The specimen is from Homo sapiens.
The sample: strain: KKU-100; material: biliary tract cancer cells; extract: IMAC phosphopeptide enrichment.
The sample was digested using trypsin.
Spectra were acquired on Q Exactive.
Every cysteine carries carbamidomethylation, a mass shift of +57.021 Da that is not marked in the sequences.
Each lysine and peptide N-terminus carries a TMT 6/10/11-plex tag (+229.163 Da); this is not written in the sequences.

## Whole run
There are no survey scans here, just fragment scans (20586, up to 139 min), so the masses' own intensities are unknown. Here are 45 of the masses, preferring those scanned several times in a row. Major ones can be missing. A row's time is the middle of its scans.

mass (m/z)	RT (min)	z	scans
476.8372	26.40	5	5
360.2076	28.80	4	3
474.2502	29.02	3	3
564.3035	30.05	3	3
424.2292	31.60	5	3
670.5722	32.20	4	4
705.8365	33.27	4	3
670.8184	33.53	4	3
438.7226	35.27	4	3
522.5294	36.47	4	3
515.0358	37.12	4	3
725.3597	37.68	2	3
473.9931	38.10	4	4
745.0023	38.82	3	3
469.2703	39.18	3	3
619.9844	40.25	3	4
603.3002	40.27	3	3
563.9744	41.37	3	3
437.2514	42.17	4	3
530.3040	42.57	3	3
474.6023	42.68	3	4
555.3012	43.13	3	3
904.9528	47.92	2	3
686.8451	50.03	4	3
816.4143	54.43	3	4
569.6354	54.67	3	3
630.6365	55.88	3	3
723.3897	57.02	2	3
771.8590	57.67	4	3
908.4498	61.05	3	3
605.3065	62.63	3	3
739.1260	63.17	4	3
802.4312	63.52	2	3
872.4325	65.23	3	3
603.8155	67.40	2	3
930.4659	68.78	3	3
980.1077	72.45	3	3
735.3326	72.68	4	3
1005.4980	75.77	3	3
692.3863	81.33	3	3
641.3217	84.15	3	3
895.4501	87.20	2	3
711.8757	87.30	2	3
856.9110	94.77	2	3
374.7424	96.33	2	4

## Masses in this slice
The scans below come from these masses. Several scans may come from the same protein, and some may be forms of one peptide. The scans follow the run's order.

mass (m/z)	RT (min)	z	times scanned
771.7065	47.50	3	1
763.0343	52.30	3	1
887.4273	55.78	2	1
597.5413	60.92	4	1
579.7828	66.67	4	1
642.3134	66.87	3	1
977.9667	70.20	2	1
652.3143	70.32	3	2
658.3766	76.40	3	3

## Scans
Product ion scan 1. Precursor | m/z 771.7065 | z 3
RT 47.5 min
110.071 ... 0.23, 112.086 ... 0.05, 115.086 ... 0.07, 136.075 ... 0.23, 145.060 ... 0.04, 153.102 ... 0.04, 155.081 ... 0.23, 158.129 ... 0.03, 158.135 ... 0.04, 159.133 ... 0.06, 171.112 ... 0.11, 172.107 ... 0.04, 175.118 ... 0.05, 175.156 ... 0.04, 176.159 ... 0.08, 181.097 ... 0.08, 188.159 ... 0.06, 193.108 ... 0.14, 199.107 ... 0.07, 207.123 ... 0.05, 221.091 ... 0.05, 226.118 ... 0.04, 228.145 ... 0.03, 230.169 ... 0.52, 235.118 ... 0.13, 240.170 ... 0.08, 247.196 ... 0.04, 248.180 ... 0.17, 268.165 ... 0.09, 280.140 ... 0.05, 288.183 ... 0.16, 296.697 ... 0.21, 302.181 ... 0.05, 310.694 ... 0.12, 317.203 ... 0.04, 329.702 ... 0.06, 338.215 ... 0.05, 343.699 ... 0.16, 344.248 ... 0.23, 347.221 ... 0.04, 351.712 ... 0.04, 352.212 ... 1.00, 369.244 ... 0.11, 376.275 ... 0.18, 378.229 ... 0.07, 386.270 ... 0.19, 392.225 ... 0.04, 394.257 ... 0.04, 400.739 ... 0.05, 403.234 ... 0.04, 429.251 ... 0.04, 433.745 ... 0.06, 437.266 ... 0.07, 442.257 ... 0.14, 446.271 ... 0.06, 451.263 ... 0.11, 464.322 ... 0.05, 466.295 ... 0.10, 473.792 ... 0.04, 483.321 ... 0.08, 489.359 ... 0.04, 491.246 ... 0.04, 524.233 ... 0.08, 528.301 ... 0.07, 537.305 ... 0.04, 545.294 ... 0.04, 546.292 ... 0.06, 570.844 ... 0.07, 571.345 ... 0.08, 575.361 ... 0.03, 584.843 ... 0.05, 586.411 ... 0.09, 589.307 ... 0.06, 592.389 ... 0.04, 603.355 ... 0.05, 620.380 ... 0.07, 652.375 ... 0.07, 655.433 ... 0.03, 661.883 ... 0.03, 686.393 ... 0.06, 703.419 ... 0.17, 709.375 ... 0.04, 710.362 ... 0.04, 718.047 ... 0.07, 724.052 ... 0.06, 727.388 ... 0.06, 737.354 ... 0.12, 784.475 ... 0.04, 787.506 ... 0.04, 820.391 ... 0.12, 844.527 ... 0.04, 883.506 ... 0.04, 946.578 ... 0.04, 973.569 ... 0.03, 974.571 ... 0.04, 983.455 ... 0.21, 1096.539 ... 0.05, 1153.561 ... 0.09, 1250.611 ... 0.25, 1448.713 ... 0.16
Leading candidate: RPHT[+79.9663]PTPGIYM[+15.9949]GRPTYGS (confidence 0.99)
Source protein: Transformer-2 protein homolog beta (TRA2B, P62995)
Peak annotations:
524.233  y5
737.354  y7
386.270  b1
483.321  b2
620.380  b3
310.694  b3²⁺
1096.539  b7
1153.561  b8
145.060  y2-H2O
820.391  y8-CH4SO
983.455  y9-CH4SO
1250.611  y12-CH4SO
1448.713  y14-CH4SO
466.295  b2-NH3
603.355  b3-NH3
302.181  b3-NH3²⁺
703.419  b4-H3PO4
352.212  b4-H3PO4²⁺
400.739  b5-H3PO4²⁺
451.263  b6-H3PO4²⁺
491.246  b6-H2O²⁺
528.301  b8-H3PO4²⁺
584.843  b9-H3PO4²⁺
592.389  a3
268.165  internal PGI
110.071  Imm-H
112.086  Imm-R-NH3
136.075  Imm-Y
230.169  whole tag

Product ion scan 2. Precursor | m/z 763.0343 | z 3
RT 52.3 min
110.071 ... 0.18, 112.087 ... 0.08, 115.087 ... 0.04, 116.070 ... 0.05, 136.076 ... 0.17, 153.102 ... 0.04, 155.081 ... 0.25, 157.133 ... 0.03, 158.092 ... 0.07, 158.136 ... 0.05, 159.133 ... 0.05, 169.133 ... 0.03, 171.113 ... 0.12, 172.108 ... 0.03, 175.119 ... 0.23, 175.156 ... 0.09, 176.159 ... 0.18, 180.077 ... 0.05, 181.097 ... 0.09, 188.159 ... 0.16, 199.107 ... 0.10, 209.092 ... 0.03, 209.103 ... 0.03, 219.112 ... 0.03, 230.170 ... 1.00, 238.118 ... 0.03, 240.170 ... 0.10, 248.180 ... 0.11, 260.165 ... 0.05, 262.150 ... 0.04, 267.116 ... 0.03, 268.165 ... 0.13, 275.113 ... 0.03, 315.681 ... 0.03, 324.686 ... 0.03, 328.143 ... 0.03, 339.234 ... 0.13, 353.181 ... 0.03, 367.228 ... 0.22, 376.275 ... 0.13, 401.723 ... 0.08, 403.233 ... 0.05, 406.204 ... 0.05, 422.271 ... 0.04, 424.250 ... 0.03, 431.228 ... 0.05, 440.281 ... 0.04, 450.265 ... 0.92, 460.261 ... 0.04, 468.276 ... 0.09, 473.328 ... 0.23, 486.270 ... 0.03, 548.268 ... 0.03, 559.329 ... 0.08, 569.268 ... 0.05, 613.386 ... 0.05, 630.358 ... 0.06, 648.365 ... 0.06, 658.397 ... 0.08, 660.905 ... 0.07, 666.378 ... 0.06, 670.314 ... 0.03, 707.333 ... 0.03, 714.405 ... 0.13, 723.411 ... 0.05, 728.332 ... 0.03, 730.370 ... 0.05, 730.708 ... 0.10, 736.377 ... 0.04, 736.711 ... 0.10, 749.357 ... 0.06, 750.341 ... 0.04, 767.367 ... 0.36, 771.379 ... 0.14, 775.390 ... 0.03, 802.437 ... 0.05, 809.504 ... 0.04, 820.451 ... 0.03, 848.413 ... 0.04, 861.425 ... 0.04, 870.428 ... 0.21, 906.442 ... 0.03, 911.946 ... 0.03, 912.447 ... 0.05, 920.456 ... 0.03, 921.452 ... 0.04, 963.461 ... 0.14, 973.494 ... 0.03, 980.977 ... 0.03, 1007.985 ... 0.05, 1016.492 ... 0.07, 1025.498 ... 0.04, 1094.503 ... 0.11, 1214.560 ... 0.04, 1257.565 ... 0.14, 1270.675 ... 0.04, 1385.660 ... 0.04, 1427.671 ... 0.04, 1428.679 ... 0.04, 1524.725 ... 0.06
Leading candidate: HTPT[+79.9663]PGIYMGRPTYGSSR (confidence 0.65) / HT[+79.9663]PTPGIYMGRPTYGSSR (confidence 0.30)
Source protein: Transformer-2 protein homolog beta (TRA2B, P62995)
Peak annotations for the first candidate:
175.119  y1
262.150  y2
406.204  y4
569.268  y5
670.314  y6
767.367  y7
771.379  y14²⁺
367.228  b1
468.276  b2
158.092  y1-NH3
749.357  y7-H2O
750.341  y7-NH3
906.442  y8-NH3
963.461  y9-NH3
1094.503  y10-NH3
1257.565  y11-NH3
1427.671  y13-NH3
1524.725  y14-NH3
861.425  y16-H3PO4²⁺
911.946  y17-H3PO4²⁺
450.265  b2-H2O
648.365  b4-H3PO4
728.332  b4-H2O
324.686  b4-H3PO4²⁺
802.437  b6-H3PO4
401.723  b6-H3PO4²⁺
339.234  a1
440.281  a2
730.370  p-H3PO4³⁺
155.081  internal PG
171.113  internal GI
181.097  internal TP-H2O
199.107  internal TP
268.165  internal PGI
431.228  internal PGIY
110.071  Imm-H
112.087  Imm-R-NH3
136.076  Imm-Y
230.170  whole tag
730.708  p-H3PO4³⁺ M+1
912.447  y17-H3PO4²⁺ M+1
1428.679  y13-NH3 M+1

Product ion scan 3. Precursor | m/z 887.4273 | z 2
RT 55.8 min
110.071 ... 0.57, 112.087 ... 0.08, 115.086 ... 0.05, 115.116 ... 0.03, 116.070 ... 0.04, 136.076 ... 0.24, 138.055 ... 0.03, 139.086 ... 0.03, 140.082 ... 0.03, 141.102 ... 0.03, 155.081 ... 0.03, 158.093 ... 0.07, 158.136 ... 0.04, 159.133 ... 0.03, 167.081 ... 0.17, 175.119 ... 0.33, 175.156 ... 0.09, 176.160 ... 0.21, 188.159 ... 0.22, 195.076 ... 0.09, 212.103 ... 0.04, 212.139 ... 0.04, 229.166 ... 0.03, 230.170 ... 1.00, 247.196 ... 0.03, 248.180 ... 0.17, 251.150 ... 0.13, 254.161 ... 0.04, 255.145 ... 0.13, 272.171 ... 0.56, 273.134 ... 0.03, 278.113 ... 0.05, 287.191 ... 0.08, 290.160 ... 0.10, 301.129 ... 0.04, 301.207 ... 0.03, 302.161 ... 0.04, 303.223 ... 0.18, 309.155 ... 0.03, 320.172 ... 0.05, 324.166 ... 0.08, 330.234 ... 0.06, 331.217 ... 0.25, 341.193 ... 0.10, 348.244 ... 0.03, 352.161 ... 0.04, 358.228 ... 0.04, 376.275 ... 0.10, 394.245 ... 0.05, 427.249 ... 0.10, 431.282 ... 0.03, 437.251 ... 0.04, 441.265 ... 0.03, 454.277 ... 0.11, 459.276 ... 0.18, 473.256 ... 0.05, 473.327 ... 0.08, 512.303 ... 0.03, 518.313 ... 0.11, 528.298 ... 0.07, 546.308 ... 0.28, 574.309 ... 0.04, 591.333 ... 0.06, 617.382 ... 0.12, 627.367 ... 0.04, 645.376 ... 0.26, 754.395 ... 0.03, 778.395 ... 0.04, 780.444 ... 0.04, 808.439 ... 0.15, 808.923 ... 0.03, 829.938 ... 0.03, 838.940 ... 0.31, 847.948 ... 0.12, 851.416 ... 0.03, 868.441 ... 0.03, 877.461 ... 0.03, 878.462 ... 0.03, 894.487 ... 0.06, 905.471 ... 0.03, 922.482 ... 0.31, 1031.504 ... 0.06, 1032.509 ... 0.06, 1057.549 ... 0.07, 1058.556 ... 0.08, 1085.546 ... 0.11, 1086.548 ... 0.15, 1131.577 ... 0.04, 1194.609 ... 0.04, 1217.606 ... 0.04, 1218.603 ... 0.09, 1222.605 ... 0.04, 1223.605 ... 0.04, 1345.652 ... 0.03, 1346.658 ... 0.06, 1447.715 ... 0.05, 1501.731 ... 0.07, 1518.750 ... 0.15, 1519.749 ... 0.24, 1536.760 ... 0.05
Leading candidate: TQSVYNYHLS[+79.9663]PR (confidence 0.99)
Source protein: ETS domain-containing transcription factor ERF (ERF, P50548)
Peak annotations:
175.119  y1
272.171  y2
331.217  b1
459.276  b2
546.308  b3
645.376  b4
808.439  b5
922.482  b6
1085.546  b7
1222.605  b8
158.093  y1-NH3
254.161  y2-H2O
255.145  y2-NH3
341.193  y3-H3PO4
454.277  y4-H3PO4
591.333  y5-H3PO4
754.395  y6-H3PO4
868.441  y7-H3PO4
1031.504  y8-H3PO4
1217.606  y10-H3PO4
1345.652  y11-H3PO4
441.265  b2-H2O
528.298  b3-H2O
627.367  b4-H2O
303.223  a1
431.282  a2
518.313  a3
617.382  a4
780.444  a5
894.487  a6
1057.549  a7
1194.609  a8
251.150  internal HL
273.134  internal YH-CO
278.113  internal YN
301.129  internal YH
110.071  Imm-H
112.087  Imm-R-NH3
136.076  Imm-Y
230.170  whole tag
1032.509  y8-H3PO4 M+1
1058.556  a7 M+1
1223.605  b8 M+1
1346.658  y11-H3PO4 M+1

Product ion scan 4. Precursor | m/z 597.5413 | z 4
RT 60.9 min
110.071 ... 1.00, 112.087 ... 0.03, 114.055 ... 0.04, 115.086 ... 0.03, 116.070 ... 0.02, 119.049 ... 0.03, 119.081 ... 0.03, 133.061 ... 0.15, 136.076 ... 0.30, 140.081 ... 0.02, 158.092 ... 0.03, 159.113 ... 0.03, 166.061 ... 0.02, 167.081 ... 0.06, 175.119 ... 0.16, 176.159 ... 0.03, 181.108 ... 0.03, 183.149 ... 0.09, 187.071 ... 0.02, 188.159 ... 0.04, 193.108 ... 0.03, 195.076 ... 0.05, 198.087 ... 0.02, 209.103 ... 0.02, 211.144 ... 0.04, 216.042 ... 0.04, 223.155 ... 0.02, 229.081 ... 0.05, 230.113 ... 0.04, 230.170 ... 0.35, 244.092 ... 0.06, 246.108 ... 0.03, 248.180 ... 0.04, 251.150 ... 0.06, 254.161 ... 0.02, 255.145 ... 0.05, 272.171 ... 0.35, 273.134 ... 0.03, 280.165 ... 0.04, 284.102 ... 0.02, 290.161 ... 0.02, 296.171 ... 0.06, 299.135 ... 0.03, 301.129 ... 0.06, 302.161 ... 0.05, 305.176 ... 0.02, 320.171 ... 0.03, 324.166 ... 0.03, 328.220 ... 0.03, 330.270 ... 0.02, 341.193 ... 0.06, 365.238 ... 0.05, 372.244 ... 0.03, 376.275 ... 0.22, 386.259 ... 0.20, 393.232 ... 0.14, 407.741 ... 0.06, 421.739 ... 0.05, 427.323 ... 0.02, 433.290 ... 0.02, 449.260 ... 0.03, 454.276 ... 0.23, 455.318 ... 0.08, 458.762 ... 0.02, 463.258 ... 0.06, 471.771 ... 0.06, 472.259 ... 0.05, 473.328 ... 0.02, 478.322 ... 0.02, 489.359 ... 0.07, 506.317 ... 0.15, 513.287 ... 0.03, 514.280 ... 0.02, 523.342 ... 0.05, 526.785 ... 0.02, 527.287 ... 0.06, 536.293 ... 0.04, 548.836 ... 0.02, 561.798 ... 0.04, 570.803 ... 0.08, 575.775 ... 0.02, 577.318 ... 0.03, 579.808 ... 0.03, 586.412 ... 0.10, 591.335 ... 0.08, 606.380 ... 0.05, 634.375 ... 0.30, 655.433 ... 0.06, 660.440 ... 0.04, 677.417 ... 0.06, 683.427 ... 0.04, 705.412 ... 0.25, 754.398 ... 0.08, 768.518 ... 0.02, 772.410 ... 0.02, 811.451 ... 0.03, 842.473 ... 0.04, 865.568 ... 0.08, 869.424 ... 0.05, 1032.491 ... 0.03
Leading candidate: YLQAHTQSVYNYHLS[+79.9663]PR as its M+1 isotope (confidence 0.95)
Source protein: ETS domain-containing transcription factor ERF (ERF, P50548)
Peak annotations:
175.119  y1
272.171  y2
393.232  b1
506.317  b2
634.375  b3
705.412  b4
842.473  b5
421.739  b5²⁺
472.259  b6²⁺
536.293  b7²⁺
579.808  b8²⁺
158.092  y1-NH3
254.161  y2-H2O
255.145  y2-NH3
341.193  y3-H3PO4
454.276  y4-H3PO4
591.335  y5-H3PO4
296.171  y5-H3PO4²⁺
754.398  y6-H3PO4
463.258  b6-H2O²⁺
527.287  b7-H2O²⁺
570.803  b8-H2O²⁺
365.238  a1
478.322  a2
606.380  a3
677.417  a4
181.108  internal AH-CO
209.103  internal AH
223.155  internal HL-CO
230.113  internal TQ
251.150  internal HL
273.134  internal YH-CO
301.129  internal YH
110.071  Imm-H
112.087  Imm-R-NH3
136.076  Imm-Y
230.170  whole tag

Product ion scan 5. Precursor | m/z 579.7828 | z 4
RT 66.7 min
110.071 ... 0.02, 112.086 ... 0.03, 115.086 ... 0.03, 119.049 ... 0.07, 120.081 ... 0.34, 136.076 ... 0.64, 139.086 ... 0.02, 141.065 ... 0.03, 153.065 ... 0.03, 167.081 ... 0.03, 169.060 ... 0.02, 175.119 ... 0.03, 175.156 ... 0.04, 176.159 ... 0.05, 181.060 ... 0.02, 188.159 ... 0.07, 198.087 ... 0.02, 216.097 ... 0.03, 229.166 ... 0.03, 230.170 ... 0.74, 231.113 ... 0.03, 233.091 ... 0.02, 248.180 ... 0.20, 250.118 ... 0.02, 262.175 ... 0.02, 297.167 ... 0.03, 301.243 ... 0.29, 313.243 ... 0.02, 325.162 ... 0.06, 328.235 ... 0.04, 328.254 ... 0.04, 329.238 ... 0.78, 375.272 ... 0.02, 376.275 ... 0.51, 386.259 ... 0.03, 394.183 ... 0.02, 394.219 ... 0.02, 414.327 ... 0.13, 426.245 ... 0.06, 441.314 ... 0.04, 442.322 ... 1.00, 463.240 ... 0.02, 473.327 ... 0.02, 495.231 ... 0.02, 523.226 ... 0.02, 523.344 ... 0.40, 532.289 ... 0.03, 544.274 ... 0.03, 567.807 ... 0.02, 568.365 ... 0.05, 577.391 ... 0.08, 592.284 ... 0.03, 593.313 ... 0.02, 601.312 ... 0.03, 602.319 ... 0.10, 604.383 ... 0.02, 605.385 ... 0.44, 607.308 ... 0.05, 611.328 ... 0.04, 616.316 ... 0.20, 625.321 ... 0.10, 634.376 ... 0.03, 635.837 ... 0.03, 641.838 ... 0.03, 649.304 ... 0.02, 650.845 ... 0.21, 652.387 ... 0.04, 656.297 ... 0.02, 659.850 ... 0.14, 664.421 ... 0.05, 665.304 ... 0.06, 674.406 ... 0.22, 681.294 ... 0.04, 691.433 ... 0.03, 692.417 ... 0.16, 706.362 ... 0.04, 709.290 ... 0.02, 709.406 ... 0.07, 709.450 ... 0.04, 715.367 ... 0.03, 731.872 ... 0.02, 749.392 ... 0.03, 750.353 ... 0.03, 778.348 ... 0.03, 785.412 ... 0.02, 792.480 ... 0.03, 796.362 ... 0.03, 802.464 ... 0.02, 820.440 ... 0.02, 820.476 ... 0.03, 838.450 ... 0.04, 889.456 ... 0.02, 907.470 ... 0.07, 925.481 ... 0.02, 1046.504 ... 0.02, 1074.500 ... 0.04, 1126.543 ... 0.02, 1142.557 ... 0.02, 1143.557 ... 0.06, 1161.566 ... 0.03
Leading candidate: VIYSQPS[+79.9663]ARS[+79.9663]EGEFK (confidence 0.90) / VIYS[+79.9663]QPSARS[+79.9663]EGEFK (confidence 0.05)
Source protein: Junctional adhesion molecule A (F11R, Q9Y624)
Peak annotations for the first candidate:
376.275  y1
523.344  y2
262.175  y2²⁺
652.387  y3
709.406  y4
838.450  y5
329.238  b1
442.322  b2
605.385  b3
692.417  b4
820.476  b5
634.376  y3-H2O
820.440  y5-H2O
907.470  y6-H3PO4
532.289  y7-H3PO4²⁺
567.807  y8-H3PO4²⁺
674.406  b4-H2O
802.464  b5-H2O
301.243  a1
414.327  a2
577.391  a3
664.421  a4
792.480  a5
198.087  internal SQ-H2O
216.097  internal SQ
112.086  Imm-R-NH3
120.081  Imm-F
136.076  Imm-Y
230.170  whole tag

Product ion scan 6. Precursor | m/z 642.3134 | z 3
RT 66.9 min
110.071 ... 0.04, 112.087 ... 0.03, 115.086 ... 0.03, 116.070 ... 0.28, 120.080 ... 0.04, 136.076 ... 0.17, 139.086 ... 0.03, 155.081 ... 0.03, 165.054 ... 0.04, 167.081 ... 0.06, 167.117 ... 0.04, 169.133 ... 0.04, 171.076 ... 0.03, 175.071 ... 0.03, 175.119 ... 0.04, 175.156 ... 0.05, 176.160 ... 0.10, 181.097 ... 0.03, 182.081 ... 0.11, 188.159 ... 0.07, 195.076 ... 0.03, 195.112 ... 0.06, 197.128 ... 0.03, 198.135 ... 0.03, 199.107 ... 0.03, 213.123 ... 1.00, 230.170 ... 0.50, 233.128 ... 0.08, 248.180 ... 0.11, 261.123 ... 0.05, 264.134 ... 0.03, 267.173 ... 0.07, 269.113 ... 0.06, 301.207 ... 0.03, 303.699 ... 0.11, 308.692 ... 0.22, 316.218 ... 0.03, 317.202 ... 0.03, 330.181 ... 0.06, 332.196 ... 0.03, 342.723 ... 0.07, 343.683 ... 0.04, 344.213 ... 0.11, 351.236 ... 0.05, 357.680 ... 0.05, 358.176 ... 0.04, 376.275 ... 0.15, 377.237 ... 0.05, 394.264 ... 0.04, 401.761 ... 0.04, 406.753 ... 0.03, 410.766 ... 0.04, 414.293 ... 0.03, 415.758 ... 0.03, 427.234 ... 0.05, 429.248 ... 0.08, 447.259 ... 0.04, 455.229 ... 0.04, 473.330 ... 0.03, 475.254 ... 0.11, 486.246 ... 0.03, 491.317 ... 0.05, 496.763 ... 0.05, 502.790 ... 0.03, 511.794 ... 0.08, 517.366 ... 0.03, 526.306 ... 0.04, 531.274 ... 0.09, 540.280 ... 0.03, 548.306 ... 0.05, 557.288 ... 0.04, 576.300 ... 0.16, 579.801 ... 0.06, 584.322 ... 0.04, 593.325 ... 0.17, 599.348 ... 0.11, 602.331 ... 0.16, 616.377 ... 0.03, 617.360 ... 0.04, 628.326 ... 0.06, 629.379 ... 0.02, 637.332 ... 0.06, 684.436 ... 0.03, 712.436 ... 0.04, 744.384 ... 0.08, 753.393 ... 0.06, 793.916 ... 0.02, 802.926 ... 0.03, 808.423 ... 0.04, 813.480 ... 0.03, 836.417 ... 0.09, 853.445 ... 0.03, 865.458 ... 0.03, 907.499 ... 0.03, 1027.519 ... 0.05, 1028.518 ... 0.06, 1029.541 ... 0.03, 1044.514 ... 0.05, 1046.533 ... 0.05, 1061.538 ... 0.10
Leading candidate: NMTPYRSPPPY[+79.9663]VPP (confidence 0.50) / NMTPYRS[+79.9663]PPPYVPP (confidence 0.50)
Source protein: Dystroglycan 1 (DAG1, Q14118)
Peak annotations for the first candidate:
116.070  y1
213.123  y2
344.213  b1
475.254  b2
576.300  b3
836.417  b5
496.763  b6²⁺
540.280  b7²⁺
637.332  b9²⁺
195.112  y2-H2O
1061.538  b7-H2O
531.274  b7-H2O²⁺
579.801  b8-H2O²⁺
628.326  b9-H2O²⁺
316.218  a1
447.259  a2
548.306  a3
808.423  a5
112.087  Imm-R-NH3
136.076  Imm-Y
230.170  whole tag

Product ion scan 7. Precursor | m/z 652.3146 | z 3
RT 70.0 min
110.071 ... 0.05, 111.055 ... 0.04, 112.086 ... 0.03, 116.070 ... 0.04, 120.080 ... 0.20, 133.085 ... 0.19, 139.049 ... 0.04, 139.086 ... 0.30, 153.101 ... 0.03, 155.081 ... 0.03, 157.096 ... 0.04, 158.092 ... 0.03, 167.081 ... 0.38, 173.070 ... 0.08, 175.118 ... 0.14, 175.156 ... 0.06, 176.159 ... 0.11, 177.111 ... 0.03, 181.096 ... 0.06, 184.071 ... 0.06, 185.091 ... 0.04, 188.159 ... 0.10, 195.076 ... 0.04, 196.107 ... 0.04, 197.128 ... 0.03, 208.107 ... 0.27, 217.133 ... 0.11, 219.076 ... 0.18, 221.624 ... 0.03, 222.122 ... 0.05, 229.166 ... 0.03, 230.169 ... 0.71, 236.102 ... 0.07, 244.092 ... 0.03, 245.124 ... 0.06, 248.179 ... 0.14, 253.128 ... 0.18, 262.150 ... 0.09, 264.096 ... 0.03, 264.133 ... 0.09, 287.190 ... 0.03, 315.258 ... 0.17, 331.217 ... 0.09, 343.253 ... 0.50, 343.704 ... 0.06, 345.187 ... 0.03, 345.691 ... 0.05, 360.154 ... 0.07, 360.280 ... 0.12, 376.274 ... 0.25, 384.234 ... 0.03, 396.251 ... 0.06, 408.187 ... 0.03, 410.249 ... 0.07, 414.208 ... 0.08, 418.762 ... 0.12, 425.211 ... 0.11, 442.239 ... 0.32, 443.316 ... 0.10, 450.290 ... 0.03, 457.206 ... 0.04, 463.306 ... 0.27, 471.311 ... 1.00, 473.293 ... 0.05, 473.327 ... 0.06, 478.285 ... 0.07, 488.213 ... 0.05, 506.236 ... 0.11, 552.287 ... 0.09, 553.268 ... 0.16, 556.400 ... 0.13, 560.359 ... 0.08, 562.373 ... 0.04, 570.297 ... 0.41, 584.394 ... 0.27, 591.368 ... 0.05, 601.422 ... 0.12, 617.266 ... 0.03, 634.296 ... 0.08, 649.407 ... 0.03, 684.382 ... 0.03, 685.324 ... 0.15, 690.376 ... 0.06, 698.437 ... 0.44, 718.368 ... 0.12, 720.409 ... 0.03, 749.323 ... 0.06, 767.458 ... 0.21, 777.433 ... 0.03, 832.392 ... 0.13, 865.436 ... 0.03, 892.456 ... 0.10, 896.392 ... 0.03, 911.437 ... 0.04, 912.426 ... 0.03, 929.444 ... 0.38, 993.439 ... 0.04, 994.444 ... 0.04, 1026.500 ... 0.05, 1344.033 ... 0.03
Leading candidate: LQINS[+79.9663]PPFDQPM[+15.9949]SR (confidence 0.99)
Source protein: Cyclin-dependent kinase 17 (CDK17, Q00537)
Peak annotations:
175.118  y1
262.150  y2
506.236  y4
634.296  y5
749.323  y6
896.392  y7
993.439  y8
343.253  b1
471.311  b2
584.394  b3
698.437  b4
865.436  b5
158.092  y1-NH3
245.124  y2-NH3
345.187  y3-CH4SO
442.239  y4-CH4SO
570.297  y5-CH4SO
617.266  y5-NH3
685.324  y6-CH4SO
832.392  y7-CH4SO
929.444  y8-CH4SO
1026.500  y9-CH4SO
767.458  b5-H3PO4
315.258  a1
443.316  a2
556.400  a3
360.154  internal PFD
457.206  internal PPFD
488.213  internal PFDQ
112.086  Imm-R-NH3
120.080  Imm-F
230.169  whole tag
994.444  y8 M+1

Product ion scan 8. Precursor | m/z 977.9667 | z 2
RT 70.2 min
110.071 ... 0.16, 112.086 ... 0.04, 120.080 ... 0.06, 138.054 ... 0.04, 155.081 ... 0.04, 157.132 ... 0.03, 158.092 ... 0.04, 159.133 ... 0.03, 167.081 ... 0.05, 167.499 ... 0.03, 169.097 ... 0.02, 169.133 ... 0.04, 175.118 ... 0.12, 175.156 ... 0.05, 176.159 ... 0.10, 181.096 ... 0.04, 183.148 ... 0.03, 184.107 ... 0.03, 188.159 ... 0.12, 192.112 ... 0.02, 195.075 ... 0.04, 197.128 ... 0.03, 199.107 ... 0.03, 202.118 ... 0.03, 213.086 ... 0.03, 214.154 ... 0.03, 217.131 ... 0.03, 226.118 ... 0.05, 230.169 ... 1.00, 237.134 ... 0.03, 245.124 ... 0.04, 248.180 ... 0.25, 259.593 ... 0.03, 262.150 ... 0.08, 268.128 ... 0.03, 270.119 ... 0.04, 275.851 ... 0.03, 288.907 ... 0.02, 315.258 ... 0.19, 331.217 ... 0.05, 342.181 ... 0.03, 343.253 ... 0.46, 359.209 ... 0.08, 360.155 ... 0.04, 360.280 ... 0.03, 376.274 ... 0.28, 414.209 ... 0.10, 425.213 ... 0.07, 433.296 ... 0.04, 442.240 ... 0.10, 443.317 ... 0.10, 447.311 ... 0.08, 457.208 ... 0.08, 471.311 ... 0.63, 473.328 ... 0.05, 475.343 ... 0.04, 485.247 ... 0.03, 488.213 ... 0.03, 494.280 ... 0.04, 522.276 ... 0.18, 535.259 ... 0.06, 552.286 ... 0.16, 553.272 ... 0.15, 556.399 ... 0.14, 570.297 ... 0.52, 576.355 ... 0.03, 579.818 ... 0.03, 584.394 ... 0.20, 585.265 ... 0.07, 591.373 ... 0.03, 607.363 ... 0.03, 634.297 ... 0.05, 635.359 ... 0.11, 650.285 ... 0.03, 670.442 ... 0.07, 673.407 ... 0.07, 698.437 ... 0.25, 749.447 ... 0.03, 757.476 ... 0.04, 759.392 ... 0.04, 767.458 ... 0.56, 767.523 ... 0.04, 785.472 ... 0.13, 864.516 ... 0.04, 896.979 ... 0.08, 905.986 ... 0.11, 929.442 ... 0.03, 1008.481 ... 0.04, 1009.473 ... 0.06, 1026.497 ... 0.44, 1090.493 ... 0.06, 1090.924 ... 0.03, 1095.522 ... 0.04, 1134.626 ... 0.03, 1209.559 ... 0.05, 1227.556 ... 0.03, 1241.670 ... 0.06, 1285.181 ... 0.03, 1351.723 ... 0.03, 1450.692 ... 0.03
Same neutral mass as scan 7, at another charge and at about the same time. Recurring here: that scan's b1, b2, b3, b4, y1, y2 and y5.
Leading candidate: LQINS[+79.9663]PPFDQPM[+15.9949]SR (confidence 0.98)
Source protein: Cyclin-dependent kinase 17 (CDK17, Q00537)
Peak annotations:
175.118  y1
262.150  y2
634.297  y5
1090.493  y9
343.253  b1
471.311  b2
584.394  b3
698.437  b4
158.092  y1-NH3
245.124  y2-NH3
442.240  y4-CH4SO
570.297  y5-CH4SO
929.442  y8-CH4SO
1026.497  y9-CH4SO
767.458  b5-H3PO4
864.516  b6-H3PO4
1351.723  b10-H3PO4
315.258  a1
443.317  a2
556.399  a3
670.442  a4
342.181  internal PPF
360.155  internal PFD
457.208  internal PPFD
488.213  internal PFDQ
585.265  internal PPFDQ
112.086  Imm-R-NH3
120.080  Imm-F
230.169  whole tag

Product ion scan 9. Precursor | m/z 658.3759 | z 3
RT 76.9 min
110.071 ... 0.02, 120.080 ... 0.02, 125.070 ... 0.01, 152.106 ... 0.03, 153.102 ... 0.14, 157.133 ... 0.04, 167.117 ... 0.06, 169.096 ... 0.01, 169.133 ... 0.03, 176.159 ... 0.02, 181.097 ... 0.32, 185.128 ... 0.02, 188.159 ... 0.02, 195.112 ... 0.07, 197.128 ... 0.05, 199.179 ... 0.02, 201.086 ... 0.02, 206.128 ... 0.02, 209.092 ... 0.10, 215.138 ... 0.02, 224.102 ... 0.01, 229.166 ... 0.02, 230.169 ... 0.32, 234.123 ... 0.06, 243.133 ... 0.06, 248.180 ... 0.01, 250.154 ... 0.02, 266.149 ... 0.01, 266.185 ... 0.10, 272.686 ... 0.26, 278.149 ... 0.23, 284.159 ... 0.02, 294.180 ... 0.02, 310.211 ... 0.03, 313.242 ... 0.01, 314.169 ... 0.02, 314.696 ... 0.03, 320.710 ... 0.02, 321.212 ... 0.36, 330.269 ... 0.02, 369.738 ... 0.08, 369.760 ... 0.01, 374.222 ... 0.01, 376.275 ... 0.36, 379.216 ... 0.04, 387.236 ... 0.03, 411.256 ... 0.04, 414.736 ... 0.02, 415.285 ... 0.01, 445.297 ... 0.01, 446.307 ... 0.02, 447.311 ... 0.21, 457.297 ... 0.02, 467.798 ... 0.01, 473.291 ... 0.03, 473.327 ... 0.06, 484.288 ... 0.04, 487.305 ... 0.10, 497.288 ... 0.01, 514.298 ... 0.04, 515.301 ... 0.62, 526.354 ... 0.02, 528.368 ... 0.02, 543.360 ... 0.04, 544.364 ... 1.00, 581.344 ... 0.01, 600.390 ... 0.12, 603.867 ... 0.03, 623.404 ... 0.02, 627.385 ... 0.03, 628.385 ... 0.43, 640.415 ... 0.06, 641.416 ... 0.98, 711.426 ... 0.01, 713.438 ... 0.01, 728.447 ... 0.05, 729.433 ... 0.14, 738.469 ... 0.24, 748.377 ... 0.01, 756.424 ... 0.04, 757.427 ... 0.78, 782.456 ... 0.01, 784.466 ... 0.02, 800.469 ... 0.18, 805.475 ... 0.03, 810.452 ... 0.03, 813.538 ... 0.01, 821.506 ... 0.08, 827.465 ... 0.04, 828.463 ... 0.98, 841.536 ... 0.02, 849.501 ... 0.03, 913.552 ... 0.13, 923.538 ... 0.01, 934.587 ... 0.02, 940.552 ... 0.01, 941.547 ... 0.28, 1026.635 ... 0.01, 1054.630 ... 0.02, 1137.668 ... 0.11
Leading candidate: GSILS[+79.9663]LS[+79.9663]LLRAPK (confidence 0.90)
Source protein: Alpha-mannosidase 2C1 (MAN2C1, Q9NTJ4)
Peak annotations:
376.275  y1
473.327  y2
544.364  y3
272.686  y3²⁺
374.222  b2
487.305  b3
600.390  b4
526.354  y3-H2O
230.169  whole tag

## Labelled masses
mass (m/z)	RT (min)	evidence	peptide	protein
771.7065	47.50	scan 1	RPHT[+79.9663]PTPGIYM[+15.9949]GRPTYGS	TRA2B
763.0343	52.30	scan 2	HTPT[+79.9663]PGIYMGRPTYGSSR (site uncertain)	TRA2B
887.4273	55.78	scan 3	TQSVYNYHLS[+79.9663]PR	ERF
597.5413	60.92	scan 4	YLQAHTQSVYNYHLS[+79.9663]PR as its M+1 isotope	ERF
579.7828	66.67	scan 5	VIYSQPS[+79.9663]ARS[+79.9663]EGEFK (site uncertain)	F11R
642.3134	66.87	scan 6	NMTPYRSPPPY[+79.9663]VPP (site uncertain)	DAG1
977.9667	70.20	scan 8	LQINS[+79.9663]PPFDQPM[+15.9949]SR	CDK17
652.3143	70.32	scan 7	LQINS[+79.9663]PPFDQPM[+15.9949]SR	CDK17
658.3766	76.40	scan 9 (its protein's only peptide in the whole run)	GSILS[+79.9663]LS[+79.9663]LLRAPK	MAN2C1 (rests on one peptide)

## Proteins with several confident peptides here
- Scans 1 and 2: 2 peptides of Transformer-2 protein homolog beta (TRA2B, P62995). These scans cover residues 198-217 of its 288 residues.
- Scans 3 and 4: 2 peptides of ETS domain-containing transcription factor ERF (ERF, P50548). These scans cover residues 313-329 of its 548 residues.